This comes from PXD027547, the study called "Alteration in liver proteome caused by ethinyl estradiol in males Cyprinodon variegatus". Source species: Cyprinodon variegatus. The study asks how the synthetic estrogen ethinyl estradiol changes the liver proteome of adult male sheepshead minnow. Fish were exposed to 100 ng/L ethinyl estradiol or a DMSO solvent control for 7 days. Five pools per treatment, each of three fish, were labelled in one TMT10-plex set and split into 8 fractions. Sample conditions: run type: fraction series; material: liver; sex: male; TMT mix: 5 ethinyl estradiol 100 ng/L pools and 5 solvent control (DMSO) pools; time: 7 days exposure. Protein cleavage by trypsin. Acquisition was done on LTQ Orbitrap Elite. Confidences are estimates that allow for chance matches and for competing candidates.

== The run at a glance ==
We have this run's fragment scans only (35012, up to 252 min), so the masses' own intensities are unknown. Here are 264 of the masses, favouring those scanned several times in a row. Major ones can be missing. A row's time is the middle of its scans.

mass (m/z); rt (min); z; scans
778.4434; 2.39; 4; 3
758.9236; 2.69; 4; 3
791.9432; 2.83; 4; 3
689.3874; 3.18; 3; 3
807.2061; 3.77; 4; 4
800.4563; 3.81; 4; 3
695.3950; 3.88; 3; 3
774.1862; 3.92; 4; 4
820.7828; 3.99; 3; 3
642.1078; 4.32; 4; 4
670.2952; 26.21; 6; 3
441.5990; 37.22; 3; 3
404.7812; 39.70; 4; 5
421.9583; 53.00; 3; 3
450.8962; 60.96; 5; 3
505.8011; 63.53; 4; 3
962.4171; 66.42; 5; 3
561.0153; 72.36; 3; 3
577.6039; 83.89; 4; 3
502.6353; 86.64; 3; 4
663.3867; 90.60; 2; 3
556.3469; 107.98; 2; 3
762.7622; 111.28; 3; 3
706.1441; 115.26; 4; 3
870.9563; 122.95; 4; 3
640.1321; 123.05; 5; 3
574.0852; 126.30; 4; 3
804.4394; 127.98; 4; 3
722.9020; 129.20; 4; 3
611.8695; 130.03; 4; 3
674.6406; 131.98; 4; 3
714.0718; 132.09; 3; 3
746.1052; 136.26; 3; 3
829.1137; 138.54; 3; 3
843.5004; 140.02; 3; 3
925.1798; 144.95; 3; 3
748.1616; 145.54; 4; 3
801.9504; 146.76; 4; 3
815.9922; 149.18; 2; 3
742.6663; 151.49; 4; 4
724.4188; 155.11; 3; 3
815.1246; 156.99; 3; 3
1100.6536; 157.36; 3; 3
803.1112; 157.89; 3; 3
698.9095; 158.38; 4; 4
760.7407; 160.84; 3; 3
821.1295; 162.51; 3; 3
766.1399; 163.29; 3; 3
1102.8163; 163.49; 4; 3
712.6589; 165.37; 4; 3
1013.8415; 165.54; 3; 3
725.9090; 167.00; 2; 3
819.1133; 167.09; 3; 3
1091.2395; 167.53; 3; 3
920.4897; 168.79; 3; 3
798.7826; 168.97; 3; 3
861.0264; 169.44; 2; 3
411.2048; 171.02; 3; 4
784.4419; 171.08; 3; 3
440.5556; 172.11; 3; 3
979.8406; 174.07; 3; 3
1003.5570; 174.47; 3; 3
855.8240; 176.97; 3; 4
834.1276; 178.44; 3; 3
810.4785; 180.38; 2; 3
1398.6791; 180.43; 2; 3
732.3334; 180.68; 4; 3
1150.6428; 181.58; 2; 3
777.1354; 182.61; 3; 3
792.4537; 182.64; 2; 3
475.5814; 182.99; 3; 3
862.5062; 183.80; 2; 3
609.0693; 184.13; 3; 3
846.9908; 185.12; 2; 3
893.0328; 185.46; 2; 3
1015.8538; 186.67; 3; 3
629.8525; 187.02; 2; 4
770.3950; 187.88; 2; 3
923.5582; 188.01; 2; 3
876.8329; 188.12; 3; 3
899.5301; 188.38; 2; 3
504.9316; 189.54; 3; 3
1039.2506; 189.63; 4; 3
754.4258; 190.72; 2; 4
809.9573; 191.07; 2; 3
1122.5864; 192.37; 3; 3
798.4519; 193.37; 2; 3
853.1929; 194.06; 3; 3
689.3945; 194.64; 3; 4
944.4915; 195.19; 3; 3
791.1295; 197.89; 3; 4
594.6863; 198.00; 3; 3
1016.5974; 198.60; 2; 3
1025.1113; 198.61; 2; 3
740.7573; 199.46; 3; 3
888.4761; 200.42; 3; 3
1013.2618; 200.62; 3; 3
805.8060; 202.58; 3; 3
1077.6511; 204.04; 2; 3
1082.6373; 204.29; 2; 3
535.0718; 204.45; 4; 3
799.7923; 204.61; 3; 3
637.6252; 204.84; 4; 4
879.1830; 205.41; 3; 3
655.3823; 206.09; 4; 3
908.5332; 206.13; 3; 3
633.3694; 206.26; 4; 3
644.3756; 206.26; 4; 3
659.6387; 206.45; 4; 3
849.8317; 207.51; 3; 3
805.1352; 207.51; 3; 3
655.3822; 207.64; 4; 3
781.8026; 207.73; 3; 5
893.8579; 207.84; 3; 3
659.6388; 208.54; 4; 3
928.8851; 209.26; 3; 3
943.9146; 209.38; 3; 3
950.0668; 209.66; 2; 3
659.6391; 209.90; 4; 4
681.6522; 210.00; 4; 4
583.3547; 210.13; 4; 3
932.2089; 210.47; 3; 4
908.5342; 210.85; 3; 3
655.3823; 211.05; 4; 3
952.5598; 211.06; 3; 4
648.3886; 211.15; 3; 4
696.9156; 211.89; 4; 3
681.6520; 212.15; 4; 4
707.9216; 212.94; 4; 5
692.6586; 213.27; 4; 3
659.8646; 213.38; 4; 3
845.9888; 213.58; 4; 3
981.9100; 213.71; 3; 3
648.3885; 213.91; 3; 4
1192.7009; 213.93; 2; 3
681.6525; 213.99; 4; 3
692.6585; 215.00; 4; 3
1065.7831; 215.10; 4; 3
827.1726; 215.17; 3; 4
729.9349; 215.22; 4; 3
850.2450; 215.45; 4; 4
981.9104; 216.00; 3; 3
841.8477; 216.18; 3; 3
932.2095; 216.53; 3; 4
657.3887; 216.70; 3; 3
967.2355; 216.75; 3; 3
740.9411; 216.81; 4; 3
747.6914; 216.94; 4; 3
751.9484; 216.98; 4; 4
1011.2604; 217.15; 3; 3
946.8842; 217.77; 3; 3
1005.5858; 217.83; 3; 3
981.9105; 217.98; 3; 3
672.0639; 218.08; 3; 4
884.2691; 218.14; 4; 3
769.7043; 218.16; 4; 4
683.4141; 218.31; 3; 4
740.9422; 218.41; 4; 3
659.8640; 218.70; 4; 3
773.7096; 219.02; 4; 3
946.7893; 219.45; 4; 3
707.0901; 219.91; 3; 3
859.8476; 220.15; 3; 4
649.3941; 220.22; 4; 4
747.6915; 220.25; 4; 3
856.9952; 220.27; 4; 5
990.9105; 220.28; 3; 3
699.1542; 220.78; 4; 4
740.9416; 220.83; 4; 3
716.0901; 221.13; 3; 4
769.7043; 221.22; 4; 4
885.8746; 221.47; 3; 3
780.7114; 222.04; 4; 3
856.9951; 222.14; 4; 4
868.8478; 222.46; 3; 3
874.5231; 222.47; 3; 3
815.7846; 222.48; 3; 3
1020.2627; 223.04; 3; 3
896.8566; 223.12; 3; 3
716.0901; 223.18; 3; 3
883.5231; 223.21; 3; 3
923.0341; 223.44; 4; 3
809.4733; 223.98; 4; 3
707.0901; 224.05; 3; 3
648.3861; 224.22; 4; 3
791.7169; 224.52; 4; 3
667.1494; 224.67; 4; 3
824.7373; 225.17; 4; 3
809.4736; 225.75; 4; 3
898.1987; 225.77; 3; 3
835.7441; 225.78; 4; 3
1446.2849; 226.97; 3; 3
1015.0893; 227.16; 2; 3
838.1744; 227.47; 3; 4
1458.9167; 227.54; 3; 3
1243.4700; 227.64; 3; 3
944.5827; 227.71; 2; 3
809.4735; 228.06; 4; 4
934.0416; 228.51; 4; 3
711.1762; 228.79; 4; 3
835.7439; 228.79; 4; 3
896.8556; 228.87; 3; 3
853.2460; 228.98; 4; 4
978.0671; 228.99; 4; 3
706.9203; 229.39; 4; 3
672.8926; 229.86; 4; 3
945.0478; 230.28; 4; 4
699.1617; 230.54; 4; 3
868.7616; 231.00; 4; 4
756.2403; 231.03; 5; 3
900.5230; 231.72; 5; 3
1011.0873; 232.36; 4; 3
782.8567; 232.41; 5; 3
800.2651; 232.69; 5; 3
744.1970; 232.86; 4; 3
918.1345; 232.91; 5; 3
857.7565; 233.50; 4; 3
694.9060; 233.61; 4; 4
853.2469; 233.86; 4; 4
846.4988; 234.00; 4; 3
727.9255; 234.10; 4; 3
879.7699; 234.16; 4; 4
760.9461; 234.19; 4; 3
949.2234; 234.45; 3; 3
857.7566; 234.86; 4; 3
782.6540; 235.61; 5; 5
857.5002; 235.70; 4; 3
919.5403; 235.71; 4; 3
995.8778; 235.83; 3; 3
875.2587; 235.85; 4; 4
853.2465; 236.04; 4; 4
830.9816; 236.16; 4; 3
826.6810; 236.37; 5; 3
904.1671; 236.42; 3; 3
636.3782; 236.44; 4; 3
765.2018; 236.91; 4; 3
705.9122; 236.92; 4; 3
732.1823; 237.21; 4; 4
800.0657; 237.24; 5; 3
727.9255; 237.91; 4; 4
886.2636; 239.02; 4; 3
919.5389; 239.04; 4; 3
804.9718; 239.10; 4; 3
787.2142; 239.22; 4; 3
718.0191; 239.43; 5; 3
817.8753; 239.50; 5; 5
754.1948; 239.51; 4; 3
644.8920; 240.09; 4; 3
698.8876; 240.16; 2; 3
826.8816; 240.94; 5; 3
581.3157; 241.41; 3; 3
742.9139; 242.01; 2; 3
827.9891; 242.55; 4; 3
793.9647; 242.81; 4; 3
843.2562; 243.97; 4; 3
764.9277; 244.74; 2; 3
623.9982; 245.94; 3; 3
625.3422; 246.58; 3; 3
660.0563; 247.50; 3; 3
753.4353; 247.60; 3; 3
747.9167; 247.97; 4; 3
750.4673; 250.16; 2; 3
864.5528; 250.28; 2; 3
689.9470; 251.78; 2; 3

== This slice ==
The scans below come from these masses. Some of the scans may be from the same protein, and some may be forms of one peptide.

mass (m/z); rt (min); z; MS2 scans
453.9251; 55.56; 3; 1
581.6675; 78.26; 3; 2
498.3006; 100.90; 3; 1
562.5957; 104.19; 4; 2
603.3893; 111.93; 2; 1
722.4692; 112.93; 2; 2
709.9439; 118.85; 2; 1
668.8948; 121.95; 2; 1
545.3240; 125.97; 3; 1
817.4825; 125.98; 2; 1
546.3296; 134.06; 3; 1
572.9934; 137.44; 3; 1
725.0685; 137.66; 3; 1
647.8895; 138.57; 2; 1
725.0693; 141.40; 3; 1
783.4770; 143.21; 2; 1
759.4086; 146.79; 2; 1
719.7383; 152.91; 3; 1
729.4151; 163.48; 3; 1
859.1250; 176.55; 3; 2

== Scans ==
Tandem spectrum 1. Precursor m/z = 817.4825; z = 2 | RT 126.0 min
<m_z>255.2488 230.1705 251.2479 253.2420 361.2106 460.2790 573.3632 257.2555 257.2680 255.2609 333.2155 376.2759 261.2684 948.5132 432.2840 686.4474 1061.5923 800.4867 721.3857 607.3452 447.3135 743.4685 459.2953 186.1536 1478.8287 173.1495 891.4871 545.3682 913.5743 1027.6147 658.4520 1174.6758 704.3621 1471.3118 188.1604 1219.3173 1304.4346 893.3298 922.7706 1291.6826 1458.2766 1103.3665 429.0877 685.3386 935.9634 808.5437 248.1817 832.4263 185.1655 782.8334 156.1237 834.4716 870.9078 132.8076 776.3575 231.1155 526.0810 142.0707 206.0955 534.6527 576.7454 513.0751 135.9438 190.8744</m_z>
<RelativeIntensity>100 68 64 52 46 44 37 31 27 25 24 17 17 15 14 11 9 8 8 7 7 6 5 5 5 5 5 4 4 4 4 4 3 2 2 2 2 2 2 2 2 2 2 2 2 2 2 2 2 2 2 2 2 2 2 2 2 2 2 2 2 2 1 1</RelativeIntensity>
Marked peaks: y1 +K[TMT6plex] at 376.2759; y2 +A at 447.3135; y3 +C[Carbamidomethyl] at 607.3452; y4 +N at 721.3857; y5 +I at 834.4716; y6 +G at 891.4871; y7 +G at 948.5132; y8 +I at 1061.5923; y9 +L at 1174.6758; b1 +[TMT6plex]-M at 361.2106; b2 +V at 460.2790; b3 +L at 573.3632; b4 +I at 686.4474; b5 +G at 743.4685; b6 +G at 800.4867; b7 +I at 913.5743; b8 +N at 1027.6147; y4-17 at 704.3621; a1 at 333.2155; a2 at 432.2840; a3 at 545.3682; a4 at 658.4520; tag ion at 230.1705
Call: [TMT6plex]-MVLIGGINC[Carbamidomethyl]AK[TMT6plex] - 99%
Protein: UDP-glucuronosyltransferase (A0A3Q2DCU6)

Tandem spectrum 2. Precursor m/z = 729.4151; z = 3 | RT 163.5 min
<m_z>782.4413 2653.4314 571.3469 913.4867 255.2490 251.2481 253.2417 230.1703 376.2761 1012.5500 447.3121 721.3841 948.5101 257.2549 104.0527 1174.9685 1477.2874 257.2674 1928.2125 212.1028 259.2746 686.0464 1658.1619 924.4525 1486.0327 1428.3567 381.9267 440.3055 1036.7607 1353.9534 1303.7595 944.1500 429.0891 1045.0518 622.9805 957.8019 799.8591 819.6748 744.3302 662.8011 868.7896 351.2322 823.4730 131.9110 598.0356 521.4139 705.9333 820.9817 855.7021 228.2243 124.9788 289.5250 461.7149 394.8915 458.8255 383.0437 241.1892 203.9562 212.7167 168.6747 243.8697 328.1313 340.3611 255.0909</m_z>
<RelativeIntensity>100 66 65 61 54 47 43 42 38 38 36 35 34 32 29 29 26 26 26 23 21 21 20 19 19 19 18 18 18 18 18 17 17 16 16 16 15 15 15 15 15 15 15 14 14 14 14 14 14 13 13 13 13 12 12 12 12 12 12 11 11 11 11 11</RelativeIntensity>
Against scan 1, this peptide measures about 552.27 Da heavier. The peaks in common include scan 1's y1, y2, y4 and y7. Shifted by that mass: that scan's b1 to 913.4867 (b6 here), b2 to 1012.5500 (b7 here).
Marked peaks: y1 +K[TMT6plex] at 376.2761; y2 +A at 447.3121; y4 +NC[Carbamidomethyl] at 721.3841; y7 +GGI at 948.5101; b2 +[TMT6plex]-PL at 440.3055; b3 +M at 571.3469; b5 +PN at 782.4413; b6 +M at 913.4867; b7 +V at 1012.5500; M immonium at 104.0527; tag ion at 230.1703
Call: [TMT6plex]-PLMPNMVLIGGINC[Carbamidomethyl]AK[TMT6plex] - 99%
Protein: UDP-glucuronosyltransferase (A0A3Q2DCU6)

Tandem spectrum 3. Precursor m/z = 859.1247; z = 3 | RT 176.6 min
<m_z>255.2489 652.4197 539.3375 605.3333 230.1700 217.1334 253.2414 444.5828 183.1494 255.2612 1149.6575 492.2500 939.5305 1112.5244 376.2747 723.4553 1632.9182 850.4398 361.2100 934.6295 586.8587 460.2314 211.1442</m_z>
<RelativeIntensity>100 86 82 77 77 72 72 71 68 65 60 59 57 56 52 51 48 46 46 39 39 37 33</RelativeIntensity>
Marked peaks: y1 +K[TMT6plex] at 376.2747; y2 +Y at 539.3375; y3 +L at 652.4197; y4 +A at 723.4553; y6 +ES at 939.5305; y8 +PI at 1149.6575; b1 +[TMT6plex]-M at 361.2100; b2 +M at 492.2500; b3 +L at 605.3333; b6 +TGS at 850.4398; PI-28 internal at 183.1494; PI internal at 211.1442; tag ion at 230.1700
Call: [TMT6plex]-MMLTGSSSSPFAPIESALYK[TMT6plex] - 99%
Protein: Transmembrane protein 38B (A0A3Q2ECP9)

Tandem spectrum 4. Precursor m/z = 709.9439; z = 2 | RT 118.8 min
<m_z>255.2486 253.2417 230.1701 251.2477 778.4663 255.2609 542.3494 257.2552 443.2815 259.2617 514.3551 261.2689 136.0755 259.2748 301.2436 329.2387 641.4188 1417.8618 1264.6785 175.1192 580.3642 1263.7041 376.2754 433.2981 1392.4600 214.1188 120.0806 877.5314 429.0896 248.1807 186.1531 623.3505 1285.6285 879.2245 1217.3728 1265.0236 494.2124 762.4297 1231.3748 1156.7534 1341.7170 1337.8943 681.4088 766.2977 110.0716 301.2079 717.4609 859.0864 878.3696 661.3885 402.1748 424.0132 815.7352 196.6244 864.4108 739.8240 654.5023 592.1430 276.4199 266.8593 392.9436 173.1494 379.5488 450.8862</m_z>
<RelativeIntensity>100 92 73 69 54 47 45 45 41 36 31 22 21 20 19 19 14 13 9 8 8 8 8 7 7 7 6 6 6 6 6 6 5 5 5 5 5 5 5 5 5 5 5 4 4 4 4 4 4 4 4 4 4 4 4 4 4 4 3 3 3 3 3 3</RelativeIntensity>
Marked peaks: y1 +K[TMT6plex] at 376.2754; y2 +G at 433.2981; y3 +F at 580.3642; y4 +T at 681.4088; y5 +P at 778.4663; y6 +V at 877.5314; b1 +[TMT6plex]-V at 329.2387; b2 +N at 443.2815; b3 +V at 542.3494; b4 +V at 641.4188; a1 at 301.2436; a3 at 514.3551; F immonium at 120.0806; tag ion at 230.1701
Call: [TMT6plex]-VNVVPTFGK[TMT6plex] - 99%
Protein: FAU ubiquitin like and ribosomal protein S30 fusion a (A0A3Q2EA37)

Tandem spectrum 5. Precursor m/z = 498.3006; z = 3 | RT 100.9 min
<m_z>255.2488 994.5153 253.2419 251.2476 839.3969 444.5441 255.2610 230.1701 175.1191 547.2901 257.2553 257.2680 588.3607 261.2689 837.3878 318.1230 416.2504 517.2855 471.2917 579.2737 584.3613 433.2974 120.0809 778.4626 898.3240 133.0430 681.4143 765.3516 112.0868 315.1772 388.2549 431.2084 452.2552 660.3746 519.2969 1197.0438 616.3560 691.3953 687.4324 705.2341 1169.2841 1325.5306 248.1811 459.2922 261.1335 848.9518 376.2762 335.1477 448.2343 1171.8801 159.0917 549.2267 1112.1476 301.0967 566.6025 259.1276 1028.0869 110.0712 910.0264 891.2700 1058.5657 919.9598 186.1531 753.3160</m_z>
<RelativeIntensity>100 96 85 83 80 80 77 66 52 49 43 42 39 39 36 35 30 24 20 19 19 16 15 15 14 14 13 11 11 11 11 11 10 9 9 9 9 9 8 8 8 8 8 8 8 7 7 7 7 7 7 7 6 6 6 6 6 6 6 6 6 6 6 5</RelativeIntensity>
Against scan 4, the neutral mass is about 74.01 Da heavier. Shared peaks include scan 4's y1, y2, y4 and y5. Shifted by that mass: scan 4's b2 to 517.2855 (b4 here), b3 to 616.3560 (b5 here).
Marked peaks: y1 +K[TMT6plex] at 376.2762; y2 +G at 433.2974; y4 +TF at 681.4143; y5 +P at 778.4626; b4 at 517.2855; b5 +V at 616.3560; y10-17(2+) at 660.3746; a5 at 588.3607; R-17 immonium at 112.0868; F immonium at 120.0809; tag ion at 230.1701
Call: RFVNVVPTFGK[TMT6plex] - 75%
Protein: FAU ubiquitin like and ribosomal protein S30 fusion a (A0A3Q2EA37), if the peptide is right

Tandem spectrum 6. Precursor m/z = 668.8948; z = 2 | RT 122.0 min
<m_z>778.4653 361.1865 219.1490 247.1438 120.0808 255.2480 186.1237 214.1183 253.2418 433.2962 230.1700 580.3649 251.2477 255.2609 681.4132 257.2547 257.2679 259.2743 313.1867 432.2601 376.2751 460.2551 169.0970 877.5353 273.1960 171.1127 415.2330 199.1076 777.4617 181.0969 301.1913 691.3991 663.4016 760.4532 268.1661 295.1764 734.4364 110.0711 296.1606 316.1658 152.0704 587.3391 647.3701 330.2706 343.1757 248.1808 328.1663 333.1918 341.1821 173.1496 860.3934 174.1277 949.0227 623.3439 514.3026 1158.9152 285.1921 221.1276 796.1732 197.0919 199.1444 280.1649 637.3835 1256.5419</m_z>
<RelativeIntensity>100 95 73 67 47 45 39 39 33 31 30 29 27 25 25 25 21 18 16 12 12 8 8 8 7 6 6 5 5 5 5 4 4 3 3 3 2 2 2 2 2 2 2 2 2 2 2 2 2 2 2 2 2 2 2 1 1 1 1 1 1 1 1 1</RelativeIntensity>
Against scan 4, the neutral mass is about 82.10 Da lighter. The peaks in common include scan 4's y1, y2, y3, y4, y5 and y6. Shifted by that mass: scan 4's b1 to 247.1438 (b2 here), b2 to 361.1865 (b3 here), b3 to 460.2551 (b4 here).
Marked peaks: y1 +K[TMT6plex] at 376.2751; y2 +G at 433.2962; y3 +F at 580.3649; y4 +T at 681.4132; y5 +P at 778.4653; y6 +V at 877.5353; b2 +FV at 247.1438; b3 +N at 361.1865; b4 +V at 460.2551; y4-18 at 663.4016; y5-18 at 760.4532; b3-18 at 343.1757; a2 at 219.1490; a3 at 333.1918; a4 at 432.2601; PT-28 internal at 171.1127; PT-18 internal at 181.0969; VN-28 internal at 186.1237; PT internal at 199.1076; VV internal at 199.1444; VN internal at 214.1183; VNV internal at 313.1867; F immonium at 120.0808; tag ion at 230.1700
Call: FVNVVPTFGK[TMT6plex] - 99%
Protein: FAU ubiquitin like and ribosomal protein S30 fusion a (A0A3Q2EA37)

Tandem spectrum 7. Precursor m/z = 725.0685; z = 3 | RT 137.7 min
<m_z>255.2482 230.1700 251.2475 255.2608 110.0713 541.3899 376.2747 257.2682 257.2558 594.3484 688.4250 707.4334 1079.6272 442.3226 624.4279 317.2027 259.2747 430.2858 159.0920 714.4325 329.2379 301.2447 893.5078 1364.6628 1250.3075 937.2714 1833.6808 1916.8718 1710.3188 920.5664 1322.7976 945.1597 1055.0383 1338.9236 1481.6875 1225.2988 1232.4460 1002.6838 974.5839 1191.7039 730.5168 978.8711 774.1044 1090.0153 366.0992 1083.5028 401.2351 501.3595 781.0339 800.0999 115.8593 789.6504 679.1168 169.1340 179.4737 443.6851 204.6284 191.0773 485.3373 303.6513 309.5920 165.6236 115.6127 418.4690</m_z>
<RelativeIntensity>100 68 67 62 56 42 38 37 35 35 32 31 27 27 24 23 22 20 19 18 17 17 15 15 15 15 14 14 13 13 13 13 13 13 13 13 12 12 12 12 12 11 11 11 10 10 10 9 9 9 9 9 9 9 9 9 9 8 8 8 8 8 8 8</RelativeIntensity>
Marked peaks: y1 +K[TMT6plex] at 376.2747; y3 +SM at 594.3484; y4 +L at 707.4334; y5 +W at 893.5078; b1 +[TMT6plex]-V at 329.2379; b2 +L at 442.3226; b3 +V at 541.3899; b4 +M[Oxidation] at 688.4250; b4-64 at 624.4279; b9-64 at 1079.6272; a1 at 301.2447; H immonium at 110.0713; W immonium at 159.0920; tag ion at 230.1700
Call: [TMT6plex]-VLVM[Oxidation]PVDGSHWLSMK[TMT6plex] - 99%
Protein: UDP-glucuronosyltransferase (A0A3Q2DCU6)

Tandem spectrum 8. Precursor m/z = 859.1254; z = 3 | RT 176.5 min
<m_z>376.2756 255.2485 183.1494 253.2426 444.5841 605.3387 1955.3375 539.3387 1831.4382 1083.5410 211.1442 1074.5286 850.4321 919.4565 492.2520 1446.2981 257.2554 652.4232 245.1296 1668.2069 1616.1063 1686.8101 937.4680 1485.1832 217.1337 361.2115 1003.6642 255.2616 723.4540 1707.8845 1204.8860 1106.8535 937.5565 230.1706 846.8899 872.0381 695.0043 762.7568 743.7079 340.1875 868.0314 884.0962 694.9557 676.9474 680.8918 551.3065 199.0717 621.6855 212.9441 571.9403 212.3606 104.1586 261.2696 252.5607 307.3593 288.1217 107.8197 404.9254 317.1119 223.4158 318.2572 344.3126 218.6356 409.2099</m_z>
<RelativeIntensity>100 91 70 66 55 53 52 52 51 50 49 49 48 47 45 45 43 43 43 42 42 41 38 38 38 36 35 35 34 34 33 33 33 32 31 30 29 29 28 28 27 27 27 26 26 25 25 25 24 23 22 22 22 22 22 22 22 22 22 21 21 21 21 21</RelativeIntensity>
Same precursor as scan 3 and at about the same time. Shared peaks include that scan's b1, b2, b3, b6, y1, y2, y3 and y4.
Marked peaks: y1 +K[TMT6plex] at 376.2756; y2 +Y at 539.3387; y3 +L at 652.4232; y4 +A at 723.4540; b1 +[TMT6plex]-M at 361.2115; b2 +M at 492.2520; b3 +L at 605.3387; b6 +TGS at 850.4321; b7 +S at 937.4680; b7-18 at 919.4565; PIE internal at 340.1875; tag ion at 230.1706
Call: [TMT6plex]-MMLTGSSSSPFAPIESALYK[TMT6plex] - 90%
Protein: Transmembrane protein 38B (A0A3Q2ECP9)

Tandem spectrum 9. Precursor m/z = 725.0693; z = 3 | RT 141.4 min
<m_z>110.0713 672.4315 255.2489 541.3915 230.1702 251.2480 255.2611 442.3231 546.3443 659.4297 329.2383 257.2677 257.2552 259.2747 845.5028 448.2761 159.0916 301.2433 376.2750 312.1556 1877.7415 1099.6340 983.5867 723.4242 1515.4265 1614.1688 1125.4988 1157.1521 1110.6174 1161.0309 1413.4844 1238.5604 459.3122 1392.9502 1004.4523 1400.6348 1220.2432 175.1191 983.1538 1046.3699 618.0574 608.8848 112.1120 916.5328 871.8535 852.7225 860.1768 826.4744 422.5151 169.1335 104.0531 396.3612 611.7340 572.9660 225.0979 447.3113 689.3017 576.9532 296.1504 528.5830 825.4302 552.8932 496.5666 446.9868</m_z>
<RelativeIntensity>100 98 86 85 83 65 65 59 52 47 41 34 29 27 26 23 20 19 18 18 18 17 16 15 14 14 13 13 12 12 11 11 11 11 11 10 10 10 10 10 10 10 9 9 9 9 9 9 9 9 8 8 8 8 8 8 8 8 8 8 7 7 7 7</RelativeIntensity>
Same precursor as scan 7, but 4 min later. A modification may sit on another residue here, which would move the fragments between the two sites. Recurring here: that scan's b1, b2, b3 and y1.
Marked peaks: y1 +K[TMT6plex] at 376.2750; y4 +LSM[Oxidation] at 723.4242; b1 +[TMT6plex]-V at 329.2383; b2 +L at 442.3231; b3 +V at 541.3915; b4 +M at 672.4315; b7 +PVD at 983.5867; y2-64 at 459.3122; y3-64 at 546.3443; y4-64 at 659.4297; y5-64 at 845.5028; a1 at 301.2433; PVD internal at 312.1556; M immonium at 104.0531; H immonium at 110.0713; W immonium at 159.0916; tag ion at 230.1702
Call: [TMT6plex]-VLVMPVDGSHWLSM[Oxidation]K[TMT6plex] - 99%
Protein: UDP-glucuronosyltransferase (A0A3Q2DCU6)

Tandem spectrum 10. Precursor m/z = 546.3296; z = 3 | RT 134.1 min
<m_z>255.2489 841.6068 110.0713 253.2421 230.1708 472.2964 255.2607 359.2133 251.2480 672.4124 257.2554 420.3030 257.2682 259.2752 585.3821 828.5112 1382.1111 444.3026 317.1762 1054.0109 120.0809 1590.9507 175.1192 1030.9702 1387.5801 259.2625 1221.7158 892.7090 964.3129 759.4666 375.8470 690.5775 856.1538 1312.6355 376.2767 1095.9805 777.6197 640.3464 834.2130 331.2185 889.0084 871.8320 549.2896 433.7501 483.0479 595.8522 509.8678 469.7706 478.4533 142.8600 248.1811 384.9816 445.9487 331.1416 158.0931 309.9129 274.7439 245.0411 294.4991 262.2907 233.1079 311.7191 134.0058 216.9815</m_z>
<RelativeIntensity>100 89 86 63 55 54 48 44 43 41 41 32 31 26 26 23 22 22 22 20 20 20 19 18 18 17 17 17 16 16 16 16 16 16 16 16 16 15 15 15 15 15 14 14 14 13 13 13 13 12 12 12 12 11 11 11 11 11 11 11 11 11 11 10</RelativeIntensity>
Marked peaks: y1 +R at 175.1192; y7 at 828.5112; b1 +[TMT6plex]-E at 359.2133; b2 +L at 472.2964; b3 +I at 585.3821; b4 +S at 672.4124; b6(2+) +HG at 433.7501; y1-17 at 158.0931; a1 at 331.2185; a2 at 444.3026; H immonium at 110.0713; tag ion at 230.1708
Call: [TMT6plex]-ELISHGAIWLLR - 85%
Protein: UDP-glucuronosyltransferase (A0A3Q2DCU6)

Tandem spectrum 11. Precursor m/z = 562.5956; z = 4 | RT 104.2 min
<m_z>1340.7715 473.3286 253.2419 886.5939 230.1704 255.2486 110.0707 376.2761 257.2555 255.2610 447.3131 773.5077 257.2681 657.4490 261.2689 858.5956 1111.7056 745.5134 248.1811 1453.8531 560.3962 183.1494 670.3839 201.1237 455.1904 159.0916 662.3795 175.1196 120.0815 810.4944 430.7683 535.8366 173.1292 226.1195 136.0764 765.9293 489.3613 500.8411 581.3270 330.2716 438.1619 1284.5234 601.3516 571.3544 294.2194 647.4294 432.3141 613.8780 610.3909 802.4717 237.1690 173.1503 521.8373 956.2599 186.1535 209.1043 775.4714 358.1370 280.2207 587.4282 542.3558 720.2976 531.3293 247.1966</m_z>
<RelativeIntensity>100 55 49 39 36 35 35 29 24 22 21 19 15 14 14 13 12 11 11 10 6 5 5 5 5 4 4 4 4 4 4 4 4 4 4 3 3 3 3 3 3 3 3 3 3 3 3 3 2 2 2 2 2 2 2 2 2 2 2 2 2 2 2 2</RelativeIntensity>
Marked peaks: y1 +K[TMT6plex] at 376.2761; y2 +P at 473.3286; y2(2+) at 237.1690; y3 +H at 610.3909; b1 +[TMT6plex]-K[TMT6plex] at 587.4282; b1(2+) at 294.2194; b2 +W at 773.5077; b3 +L at 886.5939; b5 +PQ at 1111.7056; b7 +ND at 1340.7715; b8 +L at 1453.8531; b7-17(2+) at 662.3795; b10-18(2+) at 810.4944; a2 at 745.5134; a3 at 858.5956; AH internal at 209.1043; PQ internal at 226.1195; QND internal at 358.1370; PQND internal at 455.1904; H immonium at 110.0707; W immonium at 159.0916; tag ion at 230.1704
Call: [TMT6plex]-K[TMT6plex]WLPQNDLLAHPK[TMT6plex] - 99%
Protein: UDP-glucuronosyltransferase (A0A3Q2DCU6)

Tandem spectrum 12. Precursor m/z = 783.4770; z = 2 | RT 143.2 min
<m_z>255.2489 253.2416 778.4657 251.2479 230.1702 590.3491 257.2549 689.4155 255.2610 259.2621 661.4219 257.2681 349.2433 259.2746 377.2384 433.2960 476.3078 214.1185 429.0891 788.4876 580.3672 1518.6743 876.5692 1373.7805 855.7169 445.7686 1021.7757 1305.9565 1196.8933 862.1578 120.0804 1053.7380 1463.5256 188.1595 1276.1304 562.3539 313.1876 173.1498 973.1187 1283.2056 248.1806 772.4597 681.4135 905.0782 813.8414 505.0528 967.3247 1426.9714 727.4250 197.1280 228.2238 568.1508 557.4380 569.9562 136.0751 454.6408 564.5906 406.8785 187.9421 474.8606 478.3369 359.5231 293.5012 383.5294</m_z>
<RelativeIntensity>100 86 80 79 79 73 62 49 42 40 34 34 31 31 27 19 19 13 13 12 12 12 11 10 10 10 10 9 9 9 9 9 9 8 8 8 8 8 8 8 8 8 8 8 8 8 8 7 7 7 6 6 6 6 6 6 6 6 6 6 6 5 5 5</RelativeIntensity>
Relative to scan 6, this peptide measures about 229.16 Da heavier. The peaks in common include scan 6's y2, y3, y4 and y5. Moved by the same mass: scan 6's b2 to 476.3078, b3 to 590.3491, b4 to 689.4155.
Marked peaks: y2 +GK[TMT6plex] at 433.2960; y3 +F at 580.3672; y4 +T at 681.4135; y5 +P at 778.4657; b1 +[TMT6plex]-F at 377.2384; b2 +V at 476.3078; b3 +N at 590.3491; b4 +V at 689.4155; b5 +V at 788.4876; a1 at 349.2433; a3 at 562.3539; a4 at 661.4219; VNV internal at 313.1876; F immonium at 120.0804; tag ion at 230.1702
Call: [TMT6plex]-FVNVVPTFGK[TMT6plex] - 99%
Protein: FAU ubiquitin like and ribosomal protein S30 fusion a (A0A3Q2EA37)

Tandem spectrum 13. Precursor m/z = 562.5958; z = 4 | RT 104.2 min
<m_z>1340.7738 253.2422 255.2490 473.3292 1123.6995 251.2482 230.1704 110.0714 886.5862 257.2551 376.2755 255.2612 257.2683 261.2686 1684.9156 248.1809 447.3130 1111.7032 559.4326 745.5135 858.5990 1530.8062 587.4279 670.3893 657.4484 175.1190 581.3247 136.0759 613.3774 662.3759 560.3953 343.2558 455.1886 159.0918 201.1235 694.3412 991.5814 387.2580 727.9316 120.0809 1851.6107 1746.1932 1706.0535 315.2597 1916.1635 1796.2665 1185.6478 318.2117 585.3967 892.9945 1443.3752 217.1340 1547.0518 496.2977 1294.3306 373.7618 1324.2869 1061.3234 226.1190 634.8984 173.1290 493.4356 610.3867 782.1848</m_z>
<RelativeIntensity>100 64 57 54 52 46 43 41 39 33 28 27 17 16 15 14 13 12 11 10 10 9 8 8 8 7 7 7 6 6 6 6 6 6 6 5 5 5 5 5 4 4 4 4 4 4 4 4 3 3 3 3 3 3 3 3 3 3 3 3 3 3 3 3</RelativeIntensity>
Same precursor as scan 11 and at about the same time. Shared peaks include scan 11's b1, b3, b5, b7, y1, y2 and y3.
Marked peaks: y1 +K[TMT6plex] at 376.2755; y2 +P at 473.3292; y3 +H at 610.3867; b1 +[TMT6plex]-K[TMT6plex] at 587.4279; b2(2+) +W at 387.2580; b3 +L at 886.5862; b5 +PQ at 1111.7032; b6(2+) +N at 613.3774; b7 +D at 1340.7738; b7-17(2+) at 662.3759; a1 at 559.4326; a2 at 745.5135; a3 at 858.5990; PQND internal at 455.1886; H immonium at 110.0714; W immonium at 159.0918; tag ion at 230.1704
Call: [TMT6plex]-K[TMT6plex]WLPQNDLLAHPK[TMT6plex] - 99%
Protein: UDP-glucuronosyltransferase (A0A3Q2DCU6)

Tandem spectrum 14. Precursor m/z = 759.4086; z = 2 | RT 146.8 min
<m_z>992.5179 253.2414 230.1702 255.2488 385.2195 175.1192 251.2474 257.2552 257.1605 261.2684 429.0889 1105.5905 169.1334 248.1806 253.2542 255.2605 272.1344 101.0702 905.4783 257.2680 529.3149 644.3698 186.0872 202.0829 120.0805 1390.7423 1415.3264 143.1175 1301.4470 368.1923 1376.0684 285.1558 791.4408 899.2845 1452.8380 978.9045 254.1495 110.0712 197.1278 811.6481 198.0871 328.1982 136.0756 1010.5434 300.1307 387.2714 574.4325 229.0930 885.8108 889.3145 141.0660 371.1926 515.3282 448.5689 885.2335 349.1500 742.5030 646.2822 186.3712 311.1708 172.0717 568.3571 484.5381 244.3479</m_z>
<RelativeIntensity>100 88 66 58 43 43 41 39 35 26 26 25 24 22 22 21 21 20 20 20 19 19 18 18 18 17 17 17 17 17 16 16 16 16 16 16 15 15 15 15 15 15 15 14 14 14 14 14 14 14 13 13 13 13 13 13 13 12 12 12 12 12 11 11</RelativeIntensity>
Marked peaks: y1 +R at 175.1192; y3 +LV at 387.2714; y4 +Q at 515.3282; y5 +E at 644.3698; y6 +F at 791.4408; y7 +N at 905.4783; y8 +S at 992.5179; y9 +I at 1105.5905; b3 +GAG at 186.0872; b5 +GG at 300.1307; y2-17 at 257.1605; a2 at 101.0702; a5 at 272.1344; GGG internal at 172.0717; GGGL internal at 285.1558; SNF internal at 349.1500; EQL internal at 371.1926; F immonium at 120.0805
Call: GAGGGLISNFEQLVR - 99%
Protein: Transmembrane protein 38B (A0A3Q2ECP9)

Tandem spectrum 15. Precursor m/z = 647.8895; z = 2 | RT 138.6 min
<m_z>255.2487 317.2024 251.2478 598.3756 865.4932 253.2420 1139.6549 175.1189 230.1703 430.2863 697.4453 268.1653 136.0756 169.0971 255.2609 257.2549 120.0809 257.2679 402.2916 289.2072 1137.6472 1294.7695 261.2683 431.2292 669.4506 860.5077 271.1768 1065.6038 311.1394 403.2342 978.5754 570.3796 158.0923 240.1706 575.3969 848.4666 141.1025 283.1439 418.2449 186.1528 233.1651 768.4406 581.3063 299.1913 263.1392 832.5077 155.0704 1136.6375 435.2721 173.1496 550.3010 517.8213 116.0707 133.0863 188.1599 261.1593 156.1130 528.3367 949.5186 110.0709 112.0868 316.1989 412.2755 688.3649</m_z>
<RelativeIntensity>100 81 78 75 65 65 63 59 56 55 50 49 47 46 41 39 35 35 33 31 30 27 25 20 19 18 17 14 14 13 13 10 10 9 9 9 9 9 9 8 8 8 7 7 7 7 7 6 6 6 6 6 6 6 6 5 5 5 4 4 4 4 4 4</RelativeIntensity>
Marked peaks: y1 +R at 175.1189; y3 +FL at 435.2721; y6 +AVY at 768.4406; y7 +P at 865.4932; y8 +I at 978.5754; b1 +[TMT6plex]-S at 317.2024; b2 +I at 430.2863; b4 +PA at 598.3756; b5 +V at 697.4453; b6 +Y at 860.5077; y1-17 at 158.0923; y2-17 at 271.1768; y3-17 at 418.2449; y4-17 at 581.3063; y7-17 at 848.4666; b2-18 at 412.2755; a1 at 289.2072; a2 at 402.2916; a4 at 570.3796; a5 at 669.4506; a6 at 832.5077; precursor at 1294.7695; PA-28 internal at 141.1025; PA internal at 169.0971; FL-28 internal at 233.1651; FL internal at 261.1593; VY internal at 263.1392; PAV internal at 268.1653; YF-28 internal at 283.1439; YF internal at 311.1394; PAVY internal at 431.2292; R-17 immonium at 112.0868; F immonium at 120.0809; Y immonium at 136.0756; tag ion at 230.1703
Call: [TMT6plex]-SIPAVYFLR - 99%
Protein: UDP-glucuronosyltransferase (A0A3Q2DCU6)

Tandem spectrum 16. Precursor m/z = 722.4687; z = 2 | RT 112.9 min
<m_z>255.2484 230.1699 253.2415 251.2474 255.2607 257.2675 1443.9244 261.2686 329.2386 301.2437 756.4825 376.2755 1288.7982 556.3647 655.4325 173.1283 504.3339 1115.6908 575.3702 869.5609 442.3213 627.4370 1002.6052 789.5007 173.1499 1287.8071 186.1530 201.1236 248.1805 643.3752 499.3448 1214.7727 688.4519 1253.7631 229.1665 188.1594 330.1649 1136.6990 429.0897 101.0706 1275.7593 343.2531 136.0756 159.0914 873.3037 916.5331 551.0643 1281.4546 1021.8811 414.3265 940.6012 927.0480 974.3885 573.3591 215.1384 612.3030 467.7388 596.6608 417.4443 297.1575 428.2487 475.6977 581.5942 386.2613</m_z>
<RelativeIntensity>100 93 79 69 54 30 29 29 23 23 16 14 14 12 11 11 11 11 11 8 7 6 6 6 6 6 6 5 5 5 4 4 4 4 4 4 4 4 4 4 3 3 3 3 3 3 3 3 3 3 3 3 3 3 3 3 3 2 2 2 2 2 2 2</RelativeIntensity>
Marked peaks: y1 +K[TMT6plex] at 376.2755; y2 +Q at 504.3339; y3 +A at 575.3702; y4 +L at 688.4519; y5 +T at 789.5007; y8 +GGV at 1002.6052; y9 +L at 1115.6908; b1 +[TMT6plex]-V at 329.2386; b2 +L at 442.3213; b3 +G at 499.3448; b4 +G at 556.3647; b5 +V at 655.4325; b6 +T at 756.4825; b7 +L at 869.5609; b8 +A at 940.6012; a1 at 301.2437; a2 at 414.3265; a5 at 627.4370; precursor at 1443.9244; Q immonium at 101.0706; tag ion at 230.1699
Call: [TMT6plex]-VLGGVTLAQK[TMT6plex] - 99%
Protein: Transmembrane protein 38B (A0A3Q2ECP9)

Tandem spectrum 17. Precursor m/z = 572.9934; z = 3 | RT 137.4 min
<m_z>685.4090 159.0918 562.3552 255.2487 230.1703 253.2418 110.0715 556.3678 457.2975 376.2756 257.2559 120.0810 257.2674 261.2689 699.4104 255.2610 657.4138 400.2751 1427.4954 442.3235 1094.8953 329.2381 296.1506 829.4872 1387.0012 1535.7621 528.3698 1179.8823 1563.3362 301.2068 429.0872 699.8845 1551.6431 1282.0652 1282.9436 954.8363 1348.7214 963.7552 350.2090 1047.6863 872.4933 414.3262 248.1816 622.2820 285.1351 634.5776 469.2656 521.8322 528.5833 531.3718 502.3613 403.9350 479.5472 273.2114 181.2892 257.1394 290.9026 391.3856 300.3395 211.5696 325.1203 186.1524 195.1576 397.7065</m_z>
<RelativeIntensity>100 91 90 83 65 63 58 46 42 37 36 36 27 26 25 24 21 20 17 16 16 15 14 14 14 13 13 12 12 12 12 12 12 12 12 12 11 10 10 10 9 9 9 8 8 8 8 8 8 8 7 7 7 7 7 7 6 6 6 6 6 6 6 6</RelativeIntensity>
Marked peaks: y1 +K[TMT6plex] at 376.2756; y2 +W at 562.3552; y3 +H at 699.4104; y3(2+) at 350.2090; b1 +[TMT6plex]-A at 301.2068; b2 +V at 400.2751; b3 +G at 457.2975; b4 +V at 556.3678; b5 +E at 685.4090; y9-18(2+) at 699.8845; a1 at 273.2114; a4 at 528.3698; a5 at 657.4138; FH-28 internal at 257.1394; FH internal at 285.1351; H immonium at 110.0715; F immonium at 120.0810; W immonium at 159.0918; tag ion at 230.1703
Call: [TMT6plex]-AVGVEWFHWK[TMT6plex] - 99%
Protein: Microfibril associated protein 4 (A0A3Q2CUR8)

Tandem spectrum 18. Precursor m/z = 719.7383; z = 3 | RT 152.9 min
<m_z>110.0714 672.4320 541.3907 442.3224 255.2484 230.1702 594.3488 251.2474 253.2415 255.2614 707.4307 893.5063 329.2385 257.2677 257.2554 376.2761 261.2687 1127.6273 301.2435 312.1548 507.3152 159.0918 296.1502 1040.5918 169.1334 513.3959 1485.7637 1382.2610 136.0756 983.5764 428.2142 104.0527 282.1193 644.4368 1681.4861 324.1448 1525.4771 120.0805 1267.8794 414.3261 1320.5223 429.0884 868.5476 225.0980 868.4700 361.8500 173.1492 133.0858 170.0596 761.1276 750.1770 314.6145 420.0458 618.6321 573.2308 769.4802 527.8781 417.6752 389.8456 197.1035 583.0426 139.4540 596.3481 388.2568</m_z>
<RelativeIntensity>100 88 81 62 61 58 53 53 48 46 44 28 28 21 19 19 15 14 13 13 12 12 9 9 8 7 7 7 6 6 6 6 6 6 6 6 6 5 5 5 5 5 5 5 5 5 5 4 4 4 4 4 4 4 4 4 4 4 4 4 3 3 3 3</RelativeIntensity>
Relative to scan 7, this peptide measures about 15.99 Da lighter. Shared peaks include scan 7's b1, b2, b3, y1, y3, y4 and y5. Moved by the same mass: that scan's b4 to 672.4320.
Marked peaks: y1 +K[TMT6plex] at 376.2761; y2 +M at 507.3152; y3 +S at 594.3488; y4 +L at 707.4307; y5 +W at 893.5063; y11 at 1485.7637; b1 +[TMT6plex]-V at 329.2385; b2 +L at 442.3224; b3 +V at 541.3907; b4 +M at 672.4320; b5 +P at 769.4802; b6 +V at 868.5476; b7 +D at 983.5764; b8 +G at 1040.5918; b9 +S at 1127.6273; a1 at 301.2435; a2 at 414.3261; a3 at 513.3959; a4 at 644.4368; SH-28 internal at 197.1035; SH internal at 225.0980; GSH internal at 282.1193; HW-28 internal at 296.1502; PVD internal at 312.1548; HW internal at 324.1448; M immonium at 104.0527; H immonium at 110.0714; W immonium at 159.0918; tag ion at 230.1702
Call: [TMT6plex]-VLVMPVDGSHWLSMK[TMT6plex] - 99%
Protein: UDP-glucuronosyltransferase (A0A3Q2DCU6)

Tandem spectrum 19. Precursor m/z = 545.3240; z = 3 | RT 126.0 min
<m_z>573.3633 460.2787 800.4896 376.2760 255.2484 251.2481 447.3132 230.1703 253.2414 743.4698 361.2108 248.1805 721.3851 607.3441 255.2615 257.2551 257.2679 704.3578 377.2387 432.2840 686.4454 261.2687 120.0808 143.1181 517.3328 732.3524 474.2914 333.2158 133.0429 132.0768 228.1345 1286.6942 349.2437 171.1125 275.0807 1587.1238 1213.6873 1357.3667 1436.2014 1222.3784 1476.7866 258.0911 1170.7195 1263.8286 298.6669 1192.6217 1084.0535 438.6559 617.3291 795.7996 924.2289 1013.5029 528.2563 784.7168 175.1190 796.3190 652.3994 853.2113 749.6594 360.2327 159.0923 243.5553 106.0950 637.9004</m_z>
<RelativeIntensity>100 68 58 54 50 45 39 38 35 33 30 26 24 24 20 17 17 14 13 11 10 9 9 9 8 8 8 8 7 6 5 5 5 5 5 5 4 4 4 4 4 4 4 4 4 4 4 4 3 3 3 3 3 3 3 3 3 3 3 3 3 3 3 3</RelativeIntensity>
The same neutral mass as scan 1, in a different charge state and at about the same time. Recurring here: scan 1's b3, b4, b5, b6, y1, y2, y3 and y4.
Marked peaks: y1 +K[TMT6plex] at 376.2760; y2 +A at 447.3132; y3 +C[Carbamidomethyl] at 607.3441; y4 +N at 721.3851; b1 +[TMT6plex]-M at 361.2108; b2 +V at 460.2787; b3 +L at 573.3633; b4 +I at 686.4454; b5 +G at 743.4698; b6 +G at 800.4896; y4-17 at 704.3578; a1 at 333.2158; a2 at 432.2840; IG-28 internal at 143.1181; IG internal at 171.1125; IN internal at 228.1345; NC[Carbamidomethyl] internal at 275.0807; C(cam) immonium at 133.0429; tag ion at 230.1703
Call: [TMT6plex]-MVLIGGINC[Carbamidomethyl]AK[TMT6plex] - 99%
Protein: UDP-glucuronosyltransferase (A0A3Q2DCU6)

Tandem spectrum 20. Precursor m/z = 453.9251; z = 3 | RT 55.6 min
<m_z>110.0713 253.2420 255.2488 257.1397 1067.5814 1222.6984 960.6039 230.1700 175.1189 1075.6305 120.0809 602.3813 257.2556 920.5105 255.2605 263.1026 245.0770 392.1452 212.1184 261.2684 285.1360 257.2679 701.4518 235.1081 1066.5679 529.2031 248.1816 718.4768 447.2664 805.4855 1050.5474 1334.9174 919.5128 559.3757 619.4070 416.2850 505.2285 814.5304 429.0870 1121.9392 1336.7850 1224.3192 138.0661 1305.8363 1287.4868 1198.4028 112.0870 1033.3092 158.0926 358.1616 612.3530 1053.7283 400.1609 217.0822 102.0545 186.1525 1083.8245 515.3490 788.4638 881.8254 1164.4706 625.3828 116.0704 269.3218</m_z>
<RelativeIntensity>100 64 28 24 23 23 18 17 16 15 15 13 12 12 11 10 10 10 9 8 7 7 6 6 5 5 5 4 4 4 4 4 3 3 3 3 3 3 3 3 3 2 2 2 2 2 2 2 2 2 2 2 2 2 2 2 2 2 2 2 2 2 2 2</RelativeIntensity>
Marked peaks: y1 +R at 175.1189; y3 +SK[TMT6plex] at 619.4070; y4 +V at 718.4768; y5(2+) +L at 416.2850; y6 +E at 960.6039; y7 +D at 1075.6305; y8 +F at 1222.6984; b2 +HF at 285.1360; b3 +D at 400.1609; b4 +E at 529.2031; y1-17 at 158.0926; y2-17 at 515.3490; y3-17 at 602.3813; y4-17 at 701.4518; y5-17 at 814.5304; a2 at 257.1397; DE-28 internal at 217.0822; FD-28 internal at 235.1081; DE internal at 245.0770; FD internal at 263.1026; DEL internal at 358.1616; FDE internal at 392.1452; FDEL internal at 505.2285; E immonium at 102.0545; H immonium at 110.0713; R-17 immonium at 112.0870; F immonium at 120.0809; tag ion at 230.1700
Call: HFDELVSK[TMT6plex]R - 99%
Protein: UDP-glucuronosyltransferase (A0A3Q2DCU6)

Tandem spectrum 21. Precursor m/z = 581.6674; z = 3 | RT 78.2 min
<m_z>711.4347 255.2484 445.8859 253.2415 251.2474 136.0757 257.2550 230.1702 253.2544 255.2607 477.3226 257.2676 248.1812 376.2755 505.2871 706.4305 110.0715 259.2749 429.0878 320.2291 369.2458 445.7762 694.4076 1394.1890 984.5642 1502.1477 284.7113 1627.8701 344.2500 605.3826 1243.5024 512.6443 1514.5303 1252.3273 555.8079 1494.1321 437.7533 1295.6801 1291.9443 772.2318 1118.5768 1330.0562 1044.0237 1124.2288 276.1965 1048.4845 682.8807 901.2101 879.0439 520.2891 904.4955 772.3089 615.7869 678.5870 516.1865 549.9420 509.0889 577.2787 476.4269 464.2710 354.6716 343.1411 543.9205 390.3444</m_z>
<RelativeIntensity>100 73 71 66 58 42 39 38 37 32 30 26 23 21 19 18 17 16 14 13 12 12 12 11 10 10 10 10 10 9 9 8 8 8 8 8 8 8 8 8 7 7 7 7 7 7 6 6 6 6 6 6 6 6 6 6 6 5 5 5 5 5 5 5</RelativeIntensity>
Marked peaks: y1 +K[TMT6plex] at 376.2755; y2 +T at 477.3226; y3 +Q at 605.3826; y4 +T at 706.4305; b4 at 711.4347; b5(2+) +Y at 437.7533; b4-17 at 694.4076; Y immonium at 136.0757; tag ion at 230.1702
Call: [TMT6plex]-RPIDYYTQTK[TMT6plex] - 99%
Protein: Sterol-4-alpha-carboxylate 3-dehydrogenase, decarboxylating (A0A3Q2DGS9)

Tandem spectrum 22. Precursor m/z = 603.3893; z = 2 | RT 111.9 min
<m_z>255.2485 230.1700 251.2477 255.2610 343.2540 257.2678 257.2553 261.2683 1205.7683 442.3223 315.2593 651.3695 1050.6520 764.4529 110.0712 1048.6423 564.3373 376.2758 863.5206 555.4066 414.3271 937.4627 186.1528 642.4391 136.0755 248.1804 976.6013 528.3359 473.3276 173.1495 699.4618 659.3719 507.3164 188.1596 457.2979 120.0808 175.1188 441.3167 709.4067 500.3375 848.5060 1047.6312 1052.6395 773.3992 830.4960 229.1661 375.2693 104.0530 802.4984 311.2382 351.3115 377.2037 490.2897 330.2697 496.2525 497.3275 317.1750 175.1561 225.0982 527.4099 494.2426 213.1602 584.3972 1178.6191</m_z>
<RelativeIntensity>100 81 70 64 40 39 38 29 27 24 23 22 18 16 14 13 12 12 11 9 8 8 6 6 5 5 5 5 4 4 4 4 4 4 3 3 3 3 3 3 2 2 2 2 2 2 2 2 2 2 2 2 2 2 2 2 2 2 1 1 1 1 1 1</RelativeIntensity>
Marked peaks: y1 +K[TMT6plex] at 376.2758; y2 +M at 507.3164; y3 +G at 564.3373; y4 +S at 651.3695; y5 +L at 764.4529; y6 +V at 863.5206; b1 +[TMT6plex]-L at 343.2540; b2 +V at 442.3223; b3 +L at 555.4066; b4 +S at 642.4391; b5 +G at 699.4618; b6 +M at 830.4960; y2-17 at 490.2897; a1 at 315.2593; a2 at 414.3271; a3 at 527.4099; precursor at 1205.7683; M immonium at 104.0530; tag ion at 230.1700
Call: [TMT6plex]-LVLSGMK[TMT6plex] - 99%
Protein: Transmembrane protein 38B (A0A3Q2ECP9)

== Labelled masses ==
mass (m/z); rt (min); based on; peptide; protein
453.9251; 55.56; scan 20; HFDELVSK[TMT6plex]R; UDP-glucuronosyltransferase (A0A3Q2DCU6)
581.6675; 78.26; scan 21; [TMT6plex]-RPIDYYTQTK[TMT6plex]; Sterol-4-alpha-carboxylate 3-dehydrogenase, decarboxylating (A0A3Q2DGS9)
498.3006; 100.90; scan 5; RFVNVVPTFGK[TMT6plex] (uncertain); FAU ubiquitin like and ribosomal protein S30 fusion a (A0A3Q2EA37), if the peptide is right
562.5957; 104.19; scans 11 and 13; [TMT6plex]-K[TMT6plex]WLPQNDLLAHPK[TMT6plex]; UDP-glucuronosyltransferase (A0A3Q2DCU6)
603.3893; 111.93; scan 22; [TMT6plex]-LVLSGMK[TMT6plex]; Transmembrane protein 38B (A0A3Q2ECP9)
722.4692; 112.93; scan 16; [TMT6plex]-VLGGVTLAQK[TMT6plex]; Transmembrane protein 38B (A0A3Q2ECP9)
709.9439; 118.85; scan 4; [TMT6plex]-VNVVPTFGK[TMT6plex]; FAU ubiquitin like and ribosomal protein S30 fusion a (A0A3Q2EA37)
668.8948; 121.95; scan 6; FVNVVPTFGK[TMT6plex]; FAU ubiquitin like and ribosomal protein S30 fusion a (A0A3Q2EA37)
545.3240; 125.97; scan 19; [TMT6plex]-MVLIGGINC[Carbamidomethyl]AK[TMT6plex]; UDP-glucuronosyltransferase (A0A3Q2DCU6)
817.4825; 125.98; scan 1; [TMT6plex]-MVLIGGINC[Carbamidomethyl]AK[TMT6plex]; UDP-glucuronosyltransferase (A0A3Q2DCU6)
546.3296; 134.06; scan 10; [TMT6plex]-ELISHGAIWLLR; UDP-glucuronosyltransferase (A0A3Q2DCU6)
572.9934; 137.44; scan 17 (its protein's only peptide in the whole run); [TMT6plex]-AVGVEWFHWK[TMT6plex]; Microfibril associated protein 4 (A0A3Q2CUR8) (rests on one peptide)
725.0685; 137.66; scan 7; [TMT6plex]-VLVM[Oxidation]PVDGSHWLSMK[TMT6plex]; UDP-glucuronosyltransferase (A0A3Q2DCU6)
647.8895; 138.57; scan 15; [TMT6plex]-SIPAVYFLR; UDP-glucuronosyltransferase (A0A3Q2DCU6)
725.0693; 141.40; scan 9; [TMT6plex]-VLVMPVDGSHWLSM[Oxidation]K[TMT6plex]; UDP-glucuronosyltransferase (A0A3Q2DCU6)
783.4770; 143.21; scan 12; [TMT6plex]-FVNVVPTFGK[TMT6plex]; FAU ubiquitin like and ribosomal protein S30 fusion a (A0A3Q2EA37)
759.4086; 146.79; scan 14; GAGGGLISNFEQLVR; Transmembrane protein 38B (A0A3Q2ECP9)
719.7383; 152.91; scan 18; [TMT6plex]-VLVMPVDGSHWLSMK[TMT6plex]; UDP-glucuronosyltransferase (A0A3Q2DCU6)
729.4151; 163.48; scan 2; [TMT6plex]-PLMPNMVLIGGINC[Carbamidomethyl]AK[TMT6plex]; UDP-glucuronosyltransferase (A0A3Q2DCU6)
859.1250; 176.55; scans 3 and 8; [TMT6plex]-MMLTGSSSSPFAPIESALYK[TMT6plex]; Transmembrane protein 38B (A0A3Q2ECP9)

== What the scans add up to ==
- Scans 1, 2, 7, 9, 10, 11, 13, 15, 18, 19 and 20: 7 peptides of UDP-glucuronosyltransferase (A0A3Q2DCU6). These scans cover residues 29-43, 164-172, 228-236, 245-256, 266-281 and 352-364 of its 527 residues.
- Scans 3, 8, 14, 16 and 22: 4 peptides of Transmembrane protein 38B (A0A3Q2ECP9). These scans cover residues 116-122, 130-139, 156-170 and 227-246 of its 321 residues.
- Scans 4, 6 and 12: 2 peptides of FAU ubiquitin like and ribosomal protein S30 fusion a (A0A3Q2EA37). These scans cover residues 116-125 of its 133 residues. Scan 5 may belong here too.